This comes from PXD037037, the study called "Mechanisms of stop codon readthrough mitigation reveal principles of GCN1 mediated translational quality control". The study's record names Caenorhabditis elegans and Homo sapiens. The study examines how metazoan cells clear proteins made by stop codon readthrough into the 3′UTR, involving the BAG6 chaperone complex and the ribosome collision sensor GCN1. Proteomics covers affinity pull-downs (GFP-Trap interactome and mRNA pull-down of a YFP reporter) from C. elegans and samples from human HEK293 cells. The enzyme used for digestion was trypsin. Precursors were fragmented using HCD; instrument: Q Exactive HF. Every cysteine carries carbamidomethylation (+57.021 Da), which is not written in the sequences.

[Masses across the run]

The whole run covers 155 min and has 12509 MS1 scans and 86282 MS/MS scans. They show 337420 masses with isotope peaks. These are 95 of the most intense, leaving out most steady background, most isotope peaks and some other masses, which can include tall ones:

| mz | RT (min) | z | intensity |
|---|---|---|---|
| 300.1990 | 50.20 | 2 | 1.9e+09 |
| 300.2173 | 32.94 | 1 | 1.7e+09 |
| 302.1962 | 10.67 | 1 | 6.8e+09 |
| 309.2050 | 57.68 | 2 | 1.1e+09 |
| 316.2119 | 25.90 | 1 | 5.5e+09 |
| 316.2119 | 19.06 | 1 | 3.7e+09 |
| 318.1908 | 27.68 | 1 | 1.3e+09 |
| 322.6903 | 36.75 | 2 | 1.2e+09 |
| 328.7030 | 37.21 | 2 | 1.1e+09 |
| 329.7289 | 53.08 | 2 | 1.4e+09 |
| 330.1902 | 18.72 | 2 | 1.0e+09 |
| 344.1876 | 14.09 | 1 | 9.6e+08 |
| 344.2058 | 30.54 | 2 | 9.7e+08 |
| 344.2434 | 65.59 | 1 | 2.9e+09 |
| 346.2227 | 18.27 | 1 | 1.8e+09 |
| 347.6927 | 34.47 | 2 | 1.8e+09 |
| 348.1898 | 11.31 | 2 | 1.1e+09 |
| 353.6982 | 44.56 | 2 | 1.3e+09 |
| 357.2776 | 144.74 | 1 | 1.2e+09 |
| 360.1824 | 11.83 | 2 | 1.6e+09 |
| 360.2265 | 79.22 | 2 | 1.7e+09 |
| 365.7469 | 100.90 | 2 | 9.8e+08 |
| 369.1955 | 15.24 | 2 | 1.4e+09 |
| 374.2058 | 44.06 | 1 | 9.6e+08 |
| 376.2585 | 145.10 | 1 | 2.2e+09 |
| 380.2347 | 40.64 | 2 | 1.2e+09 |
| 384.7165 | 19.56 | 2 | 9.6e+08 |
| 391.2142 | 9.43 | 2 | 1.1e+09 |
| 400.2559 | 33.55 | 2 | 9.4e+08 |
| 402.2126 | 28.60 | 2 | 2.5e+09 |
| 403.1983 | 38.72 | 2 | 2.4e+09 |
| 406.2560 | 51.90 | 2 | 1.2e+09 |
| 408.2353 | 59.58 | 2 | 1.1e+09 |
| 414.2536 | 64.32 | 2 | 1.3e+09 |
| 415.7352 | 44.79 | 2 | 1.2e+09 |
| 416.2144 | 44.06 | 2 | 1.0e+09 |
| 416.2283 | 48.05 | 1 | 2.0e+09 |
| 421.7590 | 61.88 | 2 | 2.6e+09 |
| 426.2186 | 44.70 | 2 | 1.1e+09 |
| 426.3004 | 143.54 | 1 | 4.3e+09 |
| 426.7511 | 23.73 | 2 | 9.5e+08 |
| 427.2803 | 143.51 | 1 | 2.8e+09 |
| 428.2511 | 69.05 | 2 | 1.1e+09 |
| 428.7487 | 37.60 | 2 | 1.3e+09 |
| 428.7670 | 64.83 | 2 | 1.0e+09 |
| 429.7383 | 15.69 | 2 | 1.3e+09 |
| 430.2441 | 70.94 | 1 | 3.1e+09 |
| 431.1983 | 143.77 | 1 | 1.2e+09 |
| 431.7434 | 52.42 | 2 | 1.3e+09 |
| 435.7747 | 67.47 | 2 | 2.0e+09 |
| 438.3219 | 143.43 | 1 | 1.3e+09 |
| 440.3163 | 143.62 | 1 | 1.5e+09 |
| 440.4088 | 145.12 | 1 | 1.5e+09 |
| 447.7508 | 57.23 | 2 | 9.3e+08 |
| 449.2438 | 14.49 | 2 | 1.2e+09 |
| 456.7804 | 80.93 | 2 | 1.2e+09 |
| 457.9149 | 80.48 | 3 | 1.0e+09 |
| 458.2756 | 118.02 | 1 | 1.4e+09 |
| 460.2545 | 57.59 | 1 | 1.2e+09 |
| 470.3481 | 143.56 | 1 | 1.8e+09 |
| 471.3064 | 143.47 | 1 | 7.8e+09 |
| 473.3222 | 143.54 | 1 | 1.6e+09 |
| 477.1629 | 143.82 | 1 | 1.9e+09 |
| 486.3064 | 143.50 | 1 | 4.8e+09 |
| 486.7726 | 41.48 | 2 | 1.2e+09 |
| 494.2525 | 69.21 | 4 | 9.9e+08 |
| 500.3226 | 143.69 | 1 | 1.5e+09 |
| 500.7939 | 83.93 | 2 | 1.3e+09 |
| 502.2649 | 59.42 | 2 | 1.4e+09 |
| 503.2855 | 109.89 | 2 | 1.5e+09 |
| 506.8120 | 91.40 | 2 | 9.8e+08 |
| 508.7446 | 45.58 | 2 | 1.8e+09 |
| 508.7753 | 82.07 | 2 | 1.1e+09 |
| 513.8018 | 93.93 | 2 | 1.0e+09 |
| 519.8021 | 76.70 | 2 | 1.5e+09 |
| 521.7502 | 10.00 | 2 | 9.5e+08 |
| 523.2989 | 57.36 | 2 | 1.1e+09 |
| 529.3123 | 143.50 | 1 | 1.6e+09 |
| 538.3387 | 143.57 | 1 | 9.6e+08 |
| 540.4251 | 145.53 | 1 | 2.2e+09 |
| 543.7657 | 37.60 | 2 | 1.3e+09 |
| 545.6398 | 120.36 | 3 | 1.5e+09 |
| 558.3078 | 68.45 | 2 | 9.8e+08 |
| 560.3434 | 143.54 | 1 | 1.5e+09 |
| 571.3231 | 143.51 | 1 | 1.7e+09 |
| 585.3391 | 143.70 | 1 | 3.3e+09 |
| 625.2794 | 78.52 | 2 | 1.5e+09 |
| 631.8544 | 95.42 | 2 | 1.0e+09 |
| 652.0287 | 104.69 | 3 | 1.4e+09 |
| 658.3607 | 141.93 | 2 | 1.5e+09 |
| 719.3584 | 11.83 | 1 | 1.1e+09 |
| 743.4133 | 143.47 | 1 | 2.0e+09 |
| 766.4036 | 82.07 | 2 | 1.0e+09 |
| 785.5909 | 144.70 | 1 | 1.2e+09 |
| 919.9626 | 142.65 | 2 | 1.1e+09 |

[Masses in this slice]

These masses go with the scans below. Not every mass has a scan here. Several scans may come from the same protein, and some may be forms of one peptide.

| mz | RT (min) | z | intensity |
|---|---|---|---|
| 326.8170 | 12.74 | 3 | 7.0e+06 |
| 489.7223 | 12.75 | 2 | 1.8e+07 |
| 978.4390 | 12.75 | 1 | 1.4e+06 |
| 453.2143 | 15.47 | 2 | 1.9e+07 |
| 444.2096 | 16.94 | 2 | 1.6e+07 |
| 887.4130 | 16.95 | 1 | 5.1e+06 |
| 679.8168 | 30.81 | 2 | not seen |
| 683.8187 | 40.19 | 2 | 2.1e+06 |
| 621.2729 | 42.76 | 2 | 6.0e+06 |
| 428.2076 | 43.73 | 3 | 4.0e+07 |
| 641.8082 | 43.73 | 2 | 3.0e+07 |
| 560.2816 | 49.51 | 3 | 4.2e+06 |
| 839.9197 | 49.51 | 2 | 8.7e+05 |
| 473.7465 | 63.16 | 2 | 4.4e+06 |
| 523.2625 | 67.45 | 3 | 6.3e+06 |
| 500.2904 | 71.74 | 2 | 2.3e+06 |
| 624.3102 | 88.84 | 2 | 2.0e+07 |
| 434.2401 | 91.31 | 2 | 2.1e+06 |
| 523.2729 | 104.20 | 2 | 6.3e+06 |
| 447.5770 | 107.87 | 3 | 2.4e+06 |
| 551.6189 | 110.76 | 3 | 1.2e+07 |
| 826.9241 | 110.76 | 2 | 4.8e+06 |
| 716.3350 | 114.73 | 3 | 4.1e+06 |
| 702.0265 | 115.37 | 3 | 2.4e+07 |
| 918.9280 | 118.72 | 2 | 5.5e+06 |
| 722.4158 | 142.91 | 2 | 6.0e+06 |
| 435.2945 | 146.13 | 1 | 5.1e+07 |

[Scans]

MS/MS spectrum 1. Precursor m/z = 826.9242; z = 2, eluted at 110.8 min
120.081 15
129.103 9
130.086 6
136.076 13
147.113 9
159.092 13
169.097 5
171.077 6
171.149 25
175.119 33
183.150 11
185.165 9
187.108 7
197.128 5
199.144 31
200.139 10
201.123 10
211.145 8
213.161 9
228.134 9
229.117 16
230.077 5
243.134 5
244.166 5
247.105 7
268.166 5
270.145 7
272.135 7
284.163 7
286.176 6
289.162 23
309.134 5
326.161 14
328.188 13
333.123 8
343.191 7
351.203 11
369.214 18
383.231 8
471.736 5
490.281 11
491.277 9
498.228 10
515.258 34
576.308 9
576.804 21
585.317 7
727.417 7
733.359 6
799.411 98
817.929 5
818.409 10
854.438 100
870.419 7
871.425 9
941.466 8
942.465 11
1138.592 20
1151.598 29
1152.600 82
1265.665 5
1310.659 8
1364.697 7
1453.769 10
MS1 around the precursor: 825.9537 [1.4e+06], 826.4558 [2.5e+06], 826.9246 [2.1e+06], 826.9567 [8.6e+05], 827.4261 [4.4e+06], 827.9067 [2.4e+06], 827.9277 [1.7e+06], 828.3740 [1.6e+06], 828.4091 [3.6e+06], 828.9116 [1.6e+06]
Fragment annotation: y1 +R at 175.119, y2 +N at 289.162, y4 +PE at 515.258, y7 +PIE at 854.438, y11 at 1310.659, b2 +WR at 343.191, b4 +LE at 585.317, b6 +VD at 799.411, b9 +PIE at 1138.592, b11 +PE at 1364.697, y2-17 at 272.135, y4-17 at 498.228, b2-17 at 326.161, parent-17^2+ at 818.409, int. PI-28 at 183.150, int. EV-28 at 201.123, int. PI at 211.145, int. EV at 229.117, int. LE at 243.134, immonium W at 159.092
Proposed peptides:
1. WRLEVDPIEPENR: 99%

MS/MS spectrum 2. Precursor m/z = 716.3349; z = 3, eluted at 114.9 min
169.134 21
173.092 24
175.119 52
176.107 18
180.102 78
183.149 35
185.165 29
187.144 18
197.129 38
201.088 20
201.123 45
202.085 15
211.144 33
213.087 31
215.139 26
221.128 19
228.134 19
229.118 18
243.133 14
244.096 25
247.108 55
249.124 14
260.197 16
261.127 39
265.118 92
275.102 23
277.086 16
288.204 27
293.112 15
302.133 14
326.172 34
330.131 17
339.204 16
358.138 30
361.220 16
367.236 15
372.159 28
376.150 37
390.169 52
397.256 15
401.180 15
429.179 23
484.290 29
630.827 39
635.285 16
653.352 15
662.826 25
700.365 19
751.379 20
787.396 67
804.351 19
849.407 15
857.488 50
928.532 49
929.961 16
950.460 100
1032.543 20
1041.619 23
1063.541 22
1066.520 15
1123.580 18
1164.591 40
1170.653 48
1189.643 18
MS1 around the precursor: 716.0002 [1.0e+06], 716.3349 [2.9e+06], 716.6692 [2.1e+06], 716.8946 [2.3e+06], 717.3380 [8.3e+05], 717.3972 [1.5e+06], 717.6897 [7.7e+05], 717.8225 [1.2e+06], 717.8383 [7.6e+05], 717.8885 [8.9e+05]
Fragment annotation: y2 +LK at 260.197, y3 +H at 397.256, y4 +S at 484.290, y6 +TD at 700.365, y7 +S at 787.396, y8 +Y at 950.460, y9 +L at 1063.541, y10 +T at 1164.591, b2 +EY at 293.112, b2-18 at 275.102, b3-18 at 376.150, a2 at 265.118, int. TAE at 302.133, int. AEE at 330.131, int. ELM(+15.99)-18 at 372.159, int. ELM(+15.99) at 390.169
Proposed peptides:
1. EYTAEELM(+15.99)TLYSTDSHLK: 99%

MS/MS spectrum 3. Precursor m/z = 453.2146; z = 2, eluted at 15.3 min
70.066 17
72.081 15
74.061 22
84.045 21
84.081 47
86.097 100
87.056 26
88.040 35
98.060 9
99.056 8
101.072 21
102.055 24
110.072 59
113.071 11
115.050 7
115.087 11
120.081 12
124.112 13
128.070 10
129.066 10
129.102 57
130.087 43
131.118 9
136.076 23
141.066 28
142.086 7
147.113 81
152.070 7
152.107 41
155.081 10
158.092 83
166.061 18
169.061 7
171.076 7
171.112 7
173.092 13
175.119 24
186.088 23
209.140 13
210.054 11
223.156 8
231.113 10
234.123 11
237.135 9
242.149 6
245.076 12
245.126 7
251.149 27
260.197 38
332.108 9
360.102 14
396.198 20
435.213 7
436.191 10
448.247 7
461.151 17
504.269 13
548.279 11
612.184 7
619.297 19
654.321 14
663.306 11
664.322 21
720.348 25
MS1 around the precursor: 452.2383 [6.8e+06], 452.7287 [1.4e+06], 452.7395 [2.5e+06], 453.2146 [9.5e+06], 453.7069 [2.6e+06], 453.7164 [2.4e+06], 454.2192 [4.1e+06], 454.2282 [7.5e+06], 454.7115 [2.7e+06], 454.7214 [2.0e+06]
Fragment annotation: y1 +K at 147.113, y2 +I at 260.197, y4 +DE at 504.269, y5 +D at 619.297, y6 +T at 720.348, y7^2+ +A at 396.198, b2 +NA at 186.088, y1-18 at 129.102, y1-17 at 130.087, b2-17 at 169.061, a1 at 87.056, a2 at 158.092, int. TDD at 332.108, int. TDDE at 461.151, immonium T at 74.061, immonium E-18 at 84.045, immonium K-17 at 84.081, immonium L/I at 86.097, immonium D at 88.040, immonium E at 102.055
Proposed peptides:
1. NATDDEIK: 60%
2. NASEDEIK: 35%
3. NAQRCEK: 5%
Different peptides fit this precursor.

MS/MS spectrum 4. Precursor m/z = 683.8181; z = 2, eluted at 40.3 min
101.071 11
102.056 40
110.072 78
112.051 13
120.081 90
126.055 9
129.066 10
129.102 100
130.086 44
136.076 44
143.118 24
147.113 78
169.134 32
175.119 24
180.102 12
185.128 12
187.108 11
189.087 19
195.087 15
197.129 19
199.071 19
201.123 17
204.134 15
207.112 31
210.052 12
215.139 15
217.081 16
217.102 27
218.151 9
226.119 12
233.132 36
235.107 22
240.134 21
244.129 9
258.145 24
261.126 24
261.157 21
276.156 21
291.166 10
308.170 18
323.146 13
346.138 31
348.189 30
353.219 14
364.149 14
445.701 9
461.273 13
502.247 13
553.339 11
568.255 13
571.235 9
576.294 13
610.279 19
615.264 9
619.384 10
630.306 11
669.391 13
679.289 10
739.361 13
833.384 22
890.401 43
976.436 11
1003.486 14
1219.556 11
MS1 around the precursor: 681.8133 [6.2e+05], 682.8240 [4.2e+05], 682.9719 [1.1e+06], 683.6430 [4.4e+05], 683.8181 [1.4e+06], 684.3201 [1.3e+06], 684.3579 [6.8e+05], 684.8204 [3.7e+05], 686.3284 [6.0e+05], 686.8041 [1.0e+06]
Fragment annotation: y1 +K at 147.113, y2 +E at 276.156, y4 +YE at 568.255, y6 +HQ at 833.384, y7 +G at 890.401, y7^2+ at 445.701, y8 +I at 1003.486, y8^2+ at 502.247, y10 +SE at 1219.556, y10^2+ at 610.279, b2 +FS at 235.107, b3 +E at 364.149, y1-18 at 129.102, y1-17 at 130.086, y2-18 at 258.145, y5-17 at 679.289, b3-18 at 346.138, a2 at 207.112, int. SE-28 at 189.087, int. GH at 195.087, int. SE-18 at 199.071, int. SE at 217.081, int. IGH at 308.170, int. GHQ at 323.146, immonium Q at 101.071, immonium E at 102.056, immonium H at 110.072, immonium F at 120.081, immonium Y at 136.076
Proposed peptides:
1. FSEIGHQYEEK: 99%

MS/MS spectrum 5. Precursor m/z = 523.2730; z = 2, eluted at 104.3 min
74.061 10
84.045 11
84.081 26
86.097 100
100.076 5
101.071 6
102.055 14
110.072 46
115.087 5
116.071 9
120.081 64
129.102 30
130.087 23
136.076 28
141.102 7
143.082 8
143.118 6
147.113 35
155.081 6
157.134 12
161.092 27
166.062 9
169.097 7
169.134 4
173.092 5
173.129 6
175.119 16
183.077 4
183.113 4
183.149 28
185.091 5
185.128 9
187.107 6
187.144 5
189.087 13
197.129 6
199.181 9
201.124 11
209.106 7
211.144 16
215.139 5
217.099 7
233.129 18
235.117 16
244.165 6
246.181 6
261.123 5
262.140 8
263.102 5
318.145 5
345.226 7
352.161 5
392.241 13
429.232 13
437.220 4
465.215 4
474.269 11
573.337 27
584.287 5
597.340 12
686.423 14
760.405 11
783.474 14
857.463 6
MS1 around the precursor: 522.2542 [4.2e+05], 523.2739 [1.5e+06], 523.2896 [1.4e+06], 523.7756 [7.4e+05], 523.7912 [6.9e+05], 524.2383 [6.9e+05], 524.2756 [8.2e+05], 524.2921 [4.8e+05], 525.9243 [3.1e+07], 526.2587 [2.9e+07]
Fragment annotation: y1 +K at 147.113, y2 +V at 246.181, y5 +GFF at 597.340, y6 +Y at 760.405, y7 +P at 857.463, y7^2+ at 429.232, b2 +TS at 189.087, y1-18 at 129.102, y1-17 at 130.087, a1 at 74.061, a2 at 161.092, int. PYG at 318.145, int. PYGF at 465.215, immonium K-17 at 84.081, immonium F at 120.081, immonium Y at 136.076
Proposed peptides:
1. TSPYGFFVK: 99%
Probable co-eluting peptide: FDPLVEAVR/2 at m/z 523.29, with y1 at 175.119, b2 at 263.102, y3 at 345.226, y4 at 474.269, y5 at 573.337, y6 at 686.423, y7 at 783.474

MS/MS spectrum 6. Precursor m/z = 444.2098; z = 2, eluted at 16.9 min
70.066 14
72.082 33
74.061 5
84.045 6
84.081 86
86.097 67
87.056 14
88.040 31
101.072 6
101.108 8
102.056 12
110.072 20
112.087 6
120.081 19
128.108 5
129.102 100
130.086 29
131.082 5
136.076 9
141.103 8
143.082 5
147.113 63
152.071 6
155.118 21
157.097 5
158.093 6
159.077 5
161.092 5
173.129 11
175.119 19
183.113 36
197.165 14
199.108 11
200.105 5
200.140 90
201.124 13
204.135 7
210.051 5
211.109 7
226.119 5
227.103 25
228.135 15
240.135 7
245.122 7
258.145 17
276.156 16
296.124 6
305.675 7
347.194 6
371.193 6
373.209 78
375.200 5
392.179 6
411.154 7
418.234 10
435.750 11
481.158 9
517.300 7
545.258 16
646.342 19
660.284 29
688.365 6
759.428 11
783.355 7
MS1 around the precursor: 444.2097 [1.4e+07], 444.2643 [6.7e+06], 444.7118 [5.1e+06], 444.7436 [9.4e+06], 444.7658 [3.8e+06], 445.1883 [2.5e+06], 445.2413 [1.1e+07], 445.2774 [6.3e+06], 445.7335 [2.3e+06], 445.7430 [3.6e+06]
Fragment annotation: y1 +K at 147.113, y2 +E at 276.156, y3 +P at 373.209, y5 +GD at 545.258, y6 +D at 660.284, b2 +NL at 228.135, y1-18 at 129.102, y1-17 at 130.086, y2-18 at 258.145, b2-17 at 211.109, a1 at 87.056, a2 at 200.140, immonium P at 70.066, immonium E-18 at 84.045, immonium K-17 at 84.081, immonium L/I at 86.097, immonium D at 88.040, immonium K at 101.108, immonium E at 102.056
Proposed peptides:
1. NLDGDPEK: 99%

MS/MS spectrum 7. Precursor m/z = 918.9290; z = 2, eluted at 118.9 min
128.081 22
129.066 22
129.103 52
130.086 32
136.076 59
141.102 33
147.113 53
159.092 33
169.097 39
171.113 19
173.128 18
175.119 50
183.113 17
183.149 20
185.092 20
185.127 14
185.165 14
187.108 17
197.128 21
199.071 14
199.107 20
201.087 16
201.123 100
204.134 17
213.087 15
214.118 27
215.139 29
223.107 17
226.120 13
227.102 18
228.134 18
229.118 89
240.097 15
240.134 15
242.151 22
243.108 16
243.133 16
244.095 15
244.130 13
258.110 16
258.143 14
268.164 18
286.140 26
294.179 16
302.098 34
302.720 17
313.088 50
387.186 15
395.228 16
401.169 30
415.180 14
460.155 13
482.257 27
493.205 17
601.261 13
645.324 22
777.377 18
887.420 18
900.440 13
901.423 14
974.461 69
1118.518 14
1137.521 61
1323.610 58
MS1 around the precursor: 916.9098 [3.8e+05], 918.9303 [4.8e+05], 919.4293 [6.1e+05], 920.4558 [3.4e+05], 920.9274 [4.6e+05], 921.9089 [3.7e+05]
Fragment annotation: y1 +K at 147.113, y2 +F at 294.179, y3 +T at 395.228, y4 +S at 482.257, y5 +Y at 645.324, y7 +NQ at 887.420, y8 +S at 974.461, y9 +Y at 1137.521, y10 +W at 1323.610, b2 +VE at 229.118, b3 +G at 286.140, b4 +D at 401.169, y1-18 at 129.103, y1-17 at 130.086, a2 at 201.123, a3 at 258.143, int. NQ at 243.108, int. EGD at 302.098, int. EGDL at 415.180, int. YSNQ at 493.205, immonium Y at 136.076, immonium W at 159.092
Proposed peptides:
1. VEGDLWYSNQYSTFK: 99%

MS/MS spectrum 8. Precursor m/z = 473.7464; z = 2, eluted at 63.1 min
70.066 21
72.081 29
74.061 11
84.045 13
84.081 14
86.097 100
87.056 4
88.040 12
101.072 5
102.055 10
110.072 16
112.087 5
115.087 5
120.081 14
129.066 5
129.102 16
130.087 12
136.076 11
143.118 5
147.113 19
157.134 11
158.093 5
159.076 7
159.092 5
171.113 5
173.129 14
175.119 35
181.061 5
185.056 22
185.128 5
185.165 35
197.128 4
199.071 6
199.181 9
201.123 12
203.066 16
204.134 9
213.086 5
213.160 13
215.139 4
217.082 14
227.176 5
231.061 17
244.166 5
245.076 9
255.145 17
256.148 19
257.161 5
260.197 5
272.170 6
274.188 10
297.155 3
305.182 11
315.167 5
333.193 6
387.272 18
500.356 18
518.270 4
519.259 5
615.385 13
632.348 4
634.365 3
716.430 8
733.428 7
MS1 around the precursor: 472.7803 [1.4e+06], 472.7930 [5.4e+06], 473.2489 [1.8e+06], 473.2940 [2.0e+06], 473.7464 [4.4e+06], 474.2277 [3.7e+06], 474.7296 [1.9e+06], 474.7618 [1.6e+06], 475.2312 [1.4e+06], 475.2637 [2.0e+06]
Fragment annotation: y1 +R at 175.119, y2 +V at 274.188, y3 +I at 387.272, y4 +I at 500.356, y5 +D at 615.385, y6 +T at 716.430, b2 +DD at 231.061, y1-17 at 158.093, y2-17 at 257.161, a1 at 88.040, a2 at 203.066, immonium V at 72.081, immonium T at 74.061, immonium L/I at 86.097, immonium R-17 at 112.087
Proposed peptides:
1. DDTDIIVR: 99%

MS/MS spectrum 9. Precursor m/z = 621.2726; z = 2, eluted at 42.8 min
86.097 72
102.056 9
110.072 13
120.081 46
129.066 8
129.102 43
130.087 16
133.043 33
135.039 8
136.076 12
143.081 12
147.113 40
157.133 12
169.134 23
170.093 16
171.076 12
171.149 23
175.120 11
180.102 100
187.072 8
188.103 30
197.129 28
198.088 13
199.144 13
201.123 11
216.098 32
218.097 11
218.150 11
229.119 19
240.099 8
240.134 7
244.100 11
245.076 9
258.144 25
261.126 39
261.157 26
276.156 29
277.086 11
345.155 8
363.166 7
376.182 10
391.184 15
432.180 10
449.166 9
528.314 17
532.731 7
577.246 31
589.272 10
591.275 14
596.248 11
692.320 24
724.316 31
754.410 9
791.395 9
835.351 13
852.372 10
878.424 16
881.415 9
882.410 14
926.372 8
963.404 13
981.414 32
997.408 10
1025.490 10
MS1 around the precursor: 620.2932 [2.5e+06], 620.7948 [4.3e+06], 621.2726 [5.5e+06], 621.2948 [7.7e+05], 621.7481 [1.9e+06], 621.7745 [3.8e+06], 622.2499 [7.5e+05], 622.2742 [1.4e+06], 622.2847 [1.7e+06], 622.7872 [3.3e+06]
Fragment annotation: y1 +K at 147.113, y2 +E at 276.156, y3 +D at 391.184, y5 +GE at 577.246, y6 +F at 724.316, y7 +Q at 852.372, y8 +E at 981.414, b2 +LM(+15.99) at 261.126, y1-18 at 129.102, y1-17 at 130.087, y2-18 at 258.144, y7-17 at 835.351, y8-18 at 963.404, b2-64 at 197.129, parent-64^2+ at 589.272, int. FGED at 449.166, immonium L/I at 86.097, immonium E at 102.056, immonium F at 120.081
Proposed peptides:
1. LM(+15.99)EQFGEDEK: 99%

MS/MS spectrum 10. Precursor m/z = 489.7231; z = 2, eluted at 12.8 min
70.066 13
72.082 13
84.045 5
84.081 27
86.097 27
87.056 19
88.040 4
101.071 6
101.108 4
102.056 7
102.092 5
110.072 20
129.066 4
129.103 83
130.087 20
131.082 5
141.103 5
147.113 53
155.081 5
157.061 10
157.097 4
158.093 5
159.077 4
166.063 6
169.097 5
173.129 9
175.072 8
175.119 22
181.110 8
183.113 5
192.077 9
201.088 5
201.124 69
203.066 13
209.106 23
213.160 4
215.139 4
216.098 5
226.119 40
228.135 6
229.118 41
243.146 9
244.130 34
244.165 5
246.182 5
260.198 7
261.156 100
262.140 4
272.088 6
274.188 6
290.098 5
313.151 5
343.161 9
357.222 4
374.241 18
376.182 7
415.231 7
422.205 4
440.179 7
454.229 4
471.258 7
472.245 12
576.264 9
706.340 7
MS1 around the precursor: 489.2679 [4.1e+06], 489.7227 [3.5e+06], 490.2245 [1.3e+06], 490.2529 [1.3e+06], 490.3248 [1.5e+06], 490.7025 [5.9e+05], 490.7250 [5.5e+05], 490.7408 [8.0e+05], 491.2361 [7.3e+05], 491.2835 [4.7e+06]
Fragment annotation: y1 +K at 147.113, y2 +N at 261.156, y3 +D at 376.182, y5 +AE at 576.264, b2 +SD at 203.066, b3 +S at 290.098, y1-18 at 129.103, y1-17 at 130.087, y2-18 at 243.146, y2-17 at 244.130, b3-18 at 272.088, a2 at 175.072, immonium E-18 at 84.045, immonium K-17 at 84.081, immonium L/I at 86.097, immonium N at 87.056, immonium D at 88.040, immonium K at 101.108, immonium E at 102.056
Proposed peptides:
1. SDSLAEDNK: 99%

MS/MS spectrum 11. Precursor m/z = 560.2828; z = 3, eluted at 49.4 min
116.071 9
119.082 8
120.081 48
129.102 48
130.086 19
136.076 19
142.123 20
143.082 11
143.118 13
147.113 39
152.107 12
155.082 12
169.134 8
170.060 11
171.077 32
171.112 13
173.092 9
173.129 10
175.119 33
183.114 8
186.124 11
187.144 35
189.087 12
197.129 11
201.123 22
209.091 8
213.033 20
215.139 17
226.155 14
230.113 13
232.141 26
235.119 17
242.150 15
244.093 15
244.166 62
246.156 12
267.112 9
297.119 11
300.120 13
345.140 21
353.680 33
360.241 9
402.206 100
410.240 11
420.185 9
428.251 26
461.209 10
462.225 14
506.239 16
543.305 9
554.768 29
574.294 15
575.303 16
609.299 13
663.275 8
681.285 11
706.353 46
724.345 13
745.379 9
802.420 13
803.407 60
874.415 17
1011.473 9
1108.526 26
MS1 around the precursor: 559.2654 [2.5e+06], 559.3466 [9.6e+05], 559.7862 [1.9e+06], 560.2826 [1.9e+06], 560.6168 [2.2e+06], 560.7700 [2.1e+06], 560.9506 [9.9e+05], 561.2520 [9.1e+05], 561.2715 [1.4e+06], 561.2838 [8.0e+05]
Fragment annotation: y1 +K at 147.113, y2 +P at 244.166, y4 +PS at 428.251, y7 +TSE at 745.379, y8 +E at 874.415, y9 +H at 1011.473, y9^2+ at 506.239, y10 +P at 1108.526, y10^2+ at 554.768, b2 +LT at 215.139, y1-18 at 129.102, y1-17 at 130.086, y2-18 at 226.155, y4-18 at 410.240, y13-17^2+ at 724.345, b2-18 at 197.129, a2 at 187.144, int. TQD at 345.140, int. PHETSE at 681.285
Proposed peptides:
1. LTQDLPHETSEPSPK: 99%

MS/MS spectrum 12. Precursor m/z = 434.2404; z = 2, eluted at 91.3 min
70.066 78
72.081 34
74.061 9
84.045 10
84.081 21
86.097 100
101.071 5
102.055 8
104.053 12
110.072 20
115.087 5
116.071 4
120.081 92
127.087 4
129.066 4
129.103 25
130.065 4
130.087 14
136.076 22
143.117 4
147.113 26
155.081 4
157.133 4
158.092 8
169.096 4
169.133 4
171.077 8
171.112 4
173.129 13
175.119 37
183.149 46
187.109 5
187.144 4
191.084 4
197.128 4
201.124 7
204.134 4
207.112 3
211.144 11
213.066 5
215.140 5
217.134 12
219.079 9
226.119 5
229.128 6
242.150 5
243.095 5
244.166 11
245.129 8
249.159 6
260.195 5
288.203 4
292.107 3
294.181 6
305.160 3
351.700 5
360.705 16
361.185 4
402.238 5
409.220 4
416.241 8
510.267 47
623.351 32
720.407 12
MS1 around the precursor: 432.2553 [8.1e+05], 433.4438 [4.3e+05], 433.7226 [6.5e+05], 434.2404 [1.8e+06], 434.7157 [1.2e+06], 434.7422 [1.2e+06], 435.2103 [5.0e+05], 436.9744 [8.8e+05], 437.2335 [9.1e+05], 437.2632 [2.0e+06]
Fragment annotation: y1 +R at 175.119, y3 +SF at 409.220, y4 +T at 510.267, y5 +I at 623.351, y6 +P at 720.407, y6^2+ at 360.705, b2 +FP at 245.129, y1-17 at 158.092, y2-17 at 305.160, y6-18^2+ at 351.700, a2 at 217.134, int. PI-28 at 183.149, int. IT-28 at 187.144, int. IT-18 at 197.128, int. PI at 211.144, int. IT at 215.140, immonium P at 70.066, immonium T at 74.061, immonium L/I at 86.097, immonium F at 120.081
Proposed peptides:
1. FPITSFR: 50%
2. FPLTSFR: 50%
The sequence fits with Ile and with Leu.

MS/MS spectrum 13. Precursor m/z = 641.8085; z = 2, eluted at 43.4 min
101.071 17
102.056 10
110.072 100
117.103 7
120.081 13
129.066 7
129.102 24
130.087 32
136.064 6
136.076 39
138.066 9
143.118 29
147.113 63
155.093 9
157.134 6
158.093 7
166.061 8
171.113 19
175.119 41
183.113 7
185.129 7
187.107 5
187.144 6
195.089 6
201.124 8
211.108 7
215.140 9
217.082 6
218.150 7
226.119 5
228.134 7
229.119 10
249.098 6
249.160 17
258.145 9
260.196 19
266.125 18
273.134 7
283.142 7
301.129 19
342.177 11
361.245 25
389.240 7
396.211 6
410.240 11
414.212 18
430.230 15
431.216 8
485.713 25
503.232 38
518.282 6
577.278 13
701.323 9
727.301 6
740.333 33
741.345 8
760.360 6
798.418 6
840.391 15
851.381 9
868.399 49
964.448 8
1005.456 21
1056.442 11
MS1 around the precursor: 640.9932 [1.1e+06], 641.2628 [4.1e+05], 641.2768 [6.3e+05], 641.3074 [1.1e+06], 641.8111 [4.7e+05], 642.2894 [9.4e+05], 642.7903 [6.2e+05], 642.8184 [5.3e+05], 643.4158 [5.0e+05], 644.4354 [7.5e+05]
Fragment annotation: y1 +R at 175.119, y4 +CLE at 577.278, y5 +Y at 740.333, y6 +Q at 868.399, y7 +H at 1005.456, y7^2+ at 503.232, b3 +IYH at 414.212, y1-17 at 158.093, a2 at 249.160, immonium Q at 101.071, immonium E at 102.056, immonium H at 110.072, immonium Y at 136.076
Proposed peptides:
1. IYHQYCLER at M+1: 99%

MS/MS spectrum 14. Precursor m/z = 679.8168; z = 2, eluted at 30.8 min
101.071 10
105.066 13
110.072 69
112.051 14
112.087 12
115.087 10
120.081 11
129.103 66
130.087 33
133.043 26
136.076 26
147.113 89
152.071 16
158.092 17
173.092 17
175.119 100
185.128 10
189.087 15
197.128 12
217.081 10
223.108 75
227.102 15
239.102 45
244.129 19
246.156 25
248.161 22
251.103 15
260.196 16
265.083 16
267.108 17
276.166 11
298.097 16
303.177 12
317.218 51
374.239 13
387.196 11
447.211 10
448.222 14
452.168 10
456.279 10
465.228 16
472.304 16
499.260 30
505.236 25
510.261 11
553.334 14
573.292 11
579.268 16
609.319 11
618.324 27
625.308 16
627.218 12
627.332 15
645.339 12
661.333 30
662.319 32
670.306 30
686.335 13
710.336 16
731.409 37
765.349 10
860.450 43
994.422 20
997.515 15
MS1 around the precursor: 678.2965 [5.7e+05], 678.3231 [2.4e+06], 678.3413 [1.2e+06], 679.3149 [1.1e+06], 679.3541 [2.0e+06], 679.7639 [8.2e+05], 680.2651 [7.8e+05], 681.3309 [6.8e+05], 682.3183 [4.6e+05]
Fragment annotation: y1 +R at 175.119, y4 +TND at 505.236, y5 +I at 618.324, y6 +L at 731.409, y7 +E at 860.450, y8 +H at 997.515, y8^2+ at 499.260, y9^2+ +C at 579.268, b5 at 627.218, y1-17 at 158.092, a2 at 173.092, parent-18^2+ at 670.306, immonium H at 110.072, immonium R-17 at 112.087, immonium C(cam) at 133.043
Proposed peptides:
1. EACHELITNDR at M+1: 99%

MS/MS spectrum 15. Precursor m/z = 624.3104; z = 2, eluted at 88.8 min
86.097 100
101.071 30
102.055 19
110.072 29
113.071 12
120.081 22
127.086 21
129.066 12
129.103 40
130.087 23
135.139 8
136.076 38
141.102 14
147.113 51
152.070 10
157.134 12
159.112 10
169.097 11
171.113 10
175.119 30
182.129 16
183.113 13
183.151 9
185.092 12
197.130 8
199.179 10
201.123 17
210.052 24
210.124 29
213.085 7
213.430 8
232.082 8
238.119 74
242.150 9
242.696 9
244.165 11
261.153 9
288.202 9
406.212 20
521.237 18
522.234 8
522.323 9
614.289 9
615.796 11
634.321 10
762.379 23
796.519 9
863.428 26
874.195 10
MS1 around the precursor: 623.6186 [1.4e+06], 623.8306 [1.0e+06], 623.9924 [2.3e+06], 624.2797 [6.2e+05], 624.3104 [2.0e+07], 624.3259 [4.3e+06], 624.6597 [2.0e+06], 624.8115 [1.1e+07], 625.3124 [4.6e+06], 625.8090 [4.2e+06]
Fragment annotation: none made
Proposed peptides: unassigned

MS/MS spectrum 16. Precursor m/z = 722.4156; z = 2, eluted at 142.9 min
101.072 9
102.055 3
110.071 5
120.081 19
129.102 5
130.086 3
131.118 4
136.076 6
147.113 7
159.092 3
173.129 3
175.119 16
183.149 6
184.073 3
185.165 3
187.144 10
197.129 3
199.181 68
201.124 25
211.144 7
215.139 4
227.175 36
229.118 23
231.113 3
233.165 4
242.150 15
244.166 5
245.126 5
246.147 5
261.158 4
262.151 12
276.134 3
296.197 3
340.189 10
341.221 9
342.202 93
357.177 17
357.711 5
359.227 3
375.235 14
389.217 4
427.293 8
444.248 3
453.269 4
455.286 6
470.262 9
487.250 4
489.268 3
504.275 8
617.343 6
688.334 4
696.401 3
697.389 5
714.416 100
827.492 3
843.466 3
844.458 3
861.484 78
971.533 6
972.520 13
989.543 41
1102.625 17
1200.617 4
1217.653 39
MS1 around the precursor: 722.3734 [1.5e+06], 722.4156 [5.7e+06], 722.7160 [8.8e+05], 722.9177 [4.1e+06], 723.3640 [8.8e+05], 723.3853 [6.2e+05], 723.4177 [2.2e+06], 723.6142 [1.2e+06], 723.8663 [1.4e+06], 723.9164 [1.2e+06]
Fragment annotation: y1 +R at 175.119, y2 +S at 262.151, y3 +I at 375.235, y4 +E at 504.275, y6 +PI at 714.416, y6^2+ at 357.711, y7 +F at 861.484, y8 +Q at 989.543, y9 +L at 1102.625, y10 +D at 1217.653, b2 +LL at 227.175, b3 +D at 342.202, b4 +L at 455.286, y2-17 at 245.126, y4-17 at 487.250, y6-18 at 696.401, y6-17 at 697.389, y7-18 at 843.466, y7-17 at 844.458, y8-18 at 971.533, y8-17 at 972.520, y10-17 at 1200.617, a2 at 199.181, a4 at 427.293, int. IS-28 at 173.129, int. PI-28 at 183.149, int. IS at 201.124, int. PI at 211.144, int. LD at 229.118, int. LQ at 242.150, int. QF at 276.134, int. PIE at 340.189, int. DLQ at 357.177, int. LQF at 389.217, int. PIEI at 453.269, int. LDLQ at 470.262, immonium Q at 101.072, immonium E at 102.055, immonium F at 120.081
Proposed peptides:
1. LLDLQFPIEISR: 99%

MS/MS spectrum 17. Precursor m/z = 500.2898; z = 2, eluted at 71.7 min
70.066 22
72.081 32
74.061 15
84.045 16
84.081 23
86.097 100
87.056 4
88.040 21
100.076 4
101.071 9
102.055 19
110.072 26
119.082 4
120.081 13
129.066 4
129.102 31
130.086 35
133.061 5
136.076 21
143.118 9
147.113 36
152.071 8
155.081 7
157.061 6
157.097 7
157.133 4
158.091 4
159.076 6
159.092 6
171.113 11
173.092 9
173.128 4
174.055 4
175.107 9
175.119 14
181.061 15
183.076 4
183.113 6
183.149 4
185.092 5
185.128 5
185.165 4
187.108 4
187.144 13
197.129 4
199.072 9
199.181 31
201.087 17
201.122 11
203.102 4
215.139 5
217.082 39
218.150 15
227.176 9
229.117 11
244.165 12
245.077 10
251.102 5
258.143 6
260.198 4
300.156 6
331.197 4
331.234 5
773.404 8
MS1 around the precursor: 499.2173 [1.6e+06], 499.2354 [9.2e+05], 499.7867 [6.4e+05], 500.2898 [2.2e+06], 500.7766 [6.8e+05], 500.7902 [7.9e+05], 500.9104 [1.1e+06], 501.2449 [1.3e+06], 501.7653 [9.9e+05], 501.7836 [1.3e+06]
Fragment annotation: y1 +K at 147.113, y2 +P at 244.165, y3 +S at 331.197, y7 at 773.404, b2 +LI at 227.176, y1-18 at 129.102, y1-17 at 130.086, a2 at 199.181, immonium P at 70.066, immonium V at 72.081, immonium E-18 at 84.045, immonium K-17 at 84.081, immonium L/I at 86.097, immonium D at 88.040, immonium E at 102.055
Proposed peptides:
1. LIVEDVSPK: 60%
2. SEEPLLALK: 5%
Different peptides fit this precursor.

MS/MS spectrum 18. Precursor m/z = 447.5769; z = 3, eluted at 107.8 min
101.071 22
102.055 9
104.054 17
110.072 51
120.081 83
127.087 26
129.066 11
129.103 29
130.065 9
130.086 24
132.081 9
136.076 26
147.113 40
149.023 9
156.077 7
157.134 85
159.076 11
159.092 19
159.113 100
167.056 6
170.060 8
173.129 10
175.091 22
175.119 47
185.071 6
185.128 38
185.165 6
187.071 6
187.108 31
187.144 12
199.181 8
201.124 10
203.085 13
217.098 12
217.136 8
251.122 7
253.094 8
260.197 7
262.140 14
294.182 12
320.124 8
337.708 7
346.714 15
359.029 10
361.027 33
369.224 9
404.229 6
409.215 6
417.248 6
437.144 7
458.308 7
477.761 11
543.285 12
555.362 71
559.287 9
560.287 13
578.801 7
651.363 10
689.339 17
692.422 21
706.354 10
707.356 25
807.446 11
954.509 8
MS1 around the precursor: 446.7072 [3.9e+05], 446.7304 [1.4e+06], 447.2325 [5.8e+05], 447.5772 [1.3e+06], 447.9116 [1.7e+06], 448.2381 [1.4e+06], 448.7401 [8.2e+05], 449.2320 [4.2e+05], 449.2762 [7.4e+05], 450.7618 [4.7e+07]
Fragment annotation: y1 +R at 175.119, y4 +GII at 458.308, y5 +P at 555.362, y6 +H at 692.422, y6^2+ at 346.714, y7 +D at 807.446, y7^2+ at 404.229, y8 +F at 954.509, y8^2+ at 477.761, y9^2+ +M at 543.285, y10^2+ +A at 578.801, b2 +AL at 185.128, a2 at 157.134, int. AM-28 at 175.091, int. AM at 203.085, int. DH at 253.094, immonium M at 104.054, immonium H at 110.072, immonium F at 120.081
Proposed peptides:
1. ALAMFDHPGIIR: 99%

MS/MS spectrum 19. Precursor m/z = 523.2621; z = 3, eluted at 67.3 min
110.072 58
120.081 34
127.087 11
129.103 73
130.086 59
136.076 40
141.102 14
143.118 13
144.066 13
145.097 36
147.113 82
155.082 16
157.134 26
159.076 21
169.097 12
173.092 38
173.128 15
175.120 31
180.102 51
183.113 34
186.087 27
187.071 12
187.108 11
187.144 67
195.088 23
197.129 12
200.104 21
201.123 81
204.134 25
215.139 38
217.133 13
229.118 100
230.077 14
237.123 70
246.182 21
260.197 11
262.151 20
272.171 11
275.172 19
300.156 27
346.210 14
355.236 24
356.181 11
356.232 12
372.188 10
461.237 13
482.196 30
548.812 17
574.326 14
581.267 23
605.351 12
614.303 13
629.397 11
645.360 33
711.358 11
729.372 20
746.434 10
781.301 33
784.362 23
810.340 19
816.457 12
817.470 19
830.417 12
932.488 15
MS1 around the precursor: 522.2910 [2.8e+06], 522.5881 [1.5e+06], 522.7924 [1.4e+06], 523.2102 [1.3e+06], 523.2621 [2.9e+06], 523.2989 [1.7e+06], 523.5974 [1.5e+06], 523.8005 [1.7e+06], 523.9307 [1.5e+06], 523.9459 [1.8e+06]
Fragment annotation: y1 +K at 147.113, y2 +G at 204.134, y3 +A at 275.172, y4 +A at 346.210, y5 +D at 461.237, y6 +I at 574.326, y7 +A at 645.360, b2 +GH at 195.088, b5 +TDA at 482.196, b6 +V at 581.267, b8 +ND at 810.340, y1-18 at 129.103, y1-17 at 130.086, y2-17 at 187.108, int. AAG at 200.104, int. DIA at 300.156, immonium H at 110.072
Proposed peptides:
1. GHTDAVNDIAIDAAGK: 99%

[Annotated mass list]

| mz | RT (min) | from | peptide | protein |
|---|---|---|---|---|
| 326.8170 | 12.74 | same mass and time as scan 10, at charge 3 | SDSLAEDNK | Transport and Golgi organization protein 1 homolog (Q22666) |
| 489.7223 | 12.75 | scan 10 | SDSLAEDNK | Transport and Golgi organization protein 1 homolog (Q22666) |
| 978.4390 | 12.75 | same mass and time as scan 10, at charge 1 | SDSLAEDNK | Transport and Golgi organization protein 1 homolog (Q22666) |
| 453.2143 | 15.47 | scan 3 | NATDDEIK (uncertain) | dnj-14, if the peptide is right |
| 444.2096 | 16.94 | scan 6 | NLDGDPEK | dnj-14 |
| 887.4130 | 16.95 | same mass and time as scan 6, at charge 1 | NLDGDPEK | dnj-14 |
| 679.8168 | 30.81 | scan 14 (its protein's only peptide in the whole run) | EACHELITNDR at M+1 | ZK370.4 (rests on one peptide) |
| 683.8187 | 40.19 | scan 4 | FSEIGHQYEEK | Transport and Golgi organization protein 1 homolog (Q22666) |
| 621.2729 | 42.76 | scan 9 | LM(+15.99)EQFGEDEK | dnj-14 |
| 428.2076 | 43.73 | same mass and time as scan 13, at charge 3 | IYHQYCLER at M+1 | gsy-1 |
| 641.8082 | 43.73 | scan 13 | IYHQYCLER at M+1 | gsy-1 |
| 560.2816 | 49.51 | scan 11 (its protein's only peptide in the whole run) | LTQDLPHETSEPSPK | Phosphoinositide phospholipase C (Q9U397) (rests on one peptide) |
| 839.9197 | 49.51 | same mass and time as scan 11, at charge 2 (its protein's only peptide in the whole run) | LTQDLPHETSEPSPK | Phosphoinositide phospholipase C (Q9U397) (rests on one peptide) |
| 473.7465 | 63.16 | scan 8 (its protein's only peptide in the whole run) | DDTDIIVR | syx-16 (rests on one peptide) |
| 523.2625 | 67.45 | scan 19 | GHTDAVNDIAIDAAGK | lis-1 |
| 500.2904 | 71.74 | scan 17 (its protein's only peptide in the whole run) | LIVEDVSPK (uncertain) | abhd-11.2, if the peptide is right (rests on one peptide) |
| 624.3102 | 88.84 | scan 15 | no label | - |
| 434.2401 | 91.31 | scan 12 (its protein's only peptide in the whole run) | FPITSFR (I or L uncertain) | ZK370.4 (or a close relative) (rests on one peptide) |
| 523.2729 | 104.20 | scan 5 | TSPYGFFVK | hmg-1.2 |
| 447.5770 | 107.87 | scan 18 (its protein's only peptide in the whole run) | ALAMFDHPGIIR | pek-1 (rests on one peptide) |
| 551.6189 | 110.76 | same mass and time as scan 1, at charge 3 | WRLEVDPIEPENR | gsy-1 |
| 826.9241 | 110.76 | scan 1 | WRLEVDPIEPENR | gsy-1 |
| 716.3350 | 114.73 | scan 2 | EYTAEELM(+15.99)TLYSTDSHLK | fars-3 |
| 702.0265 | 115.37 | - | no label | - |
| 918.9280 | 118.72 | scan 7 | VEGDLWYSNQYSTFK | lbp-6 |
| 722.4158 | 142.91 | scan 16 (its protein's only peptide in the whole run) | LLDLQFPIEISR | sec-12 (rests on one peptide) |
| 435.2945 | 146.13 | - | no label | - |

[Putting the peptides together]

- Scans 1 and 13: 2 peptides of Glycogen [starch] synthase (gsy-1, Q9U2D9). These scans cover residues 90-102 and 256-264 of its 672 residues.
- Scans 4 and 10: 2 peptides of Transport and Golgi organization protein 1 homolog (CELE_T22C1.6, Q22666). These scans cover residues 132-140 and 146-156 of its 335 residues.
- Scans 6 and 9: 2 peptides of J domain-containing protein (dnj-14, E5QCE7). These scans cover residues 70-77 and 110-119 of its 217 residues. Scan 3 may belong here too.
- Scans 12 and 14: 2 peptides of Patatin-like phospholipase domain-containing protein ZK370.4 (ZK370.4, Q02331). These scans cover residues 346-352 and 1213-1223 of its 1353 residues. 1 of the peptides could also come from a close relative.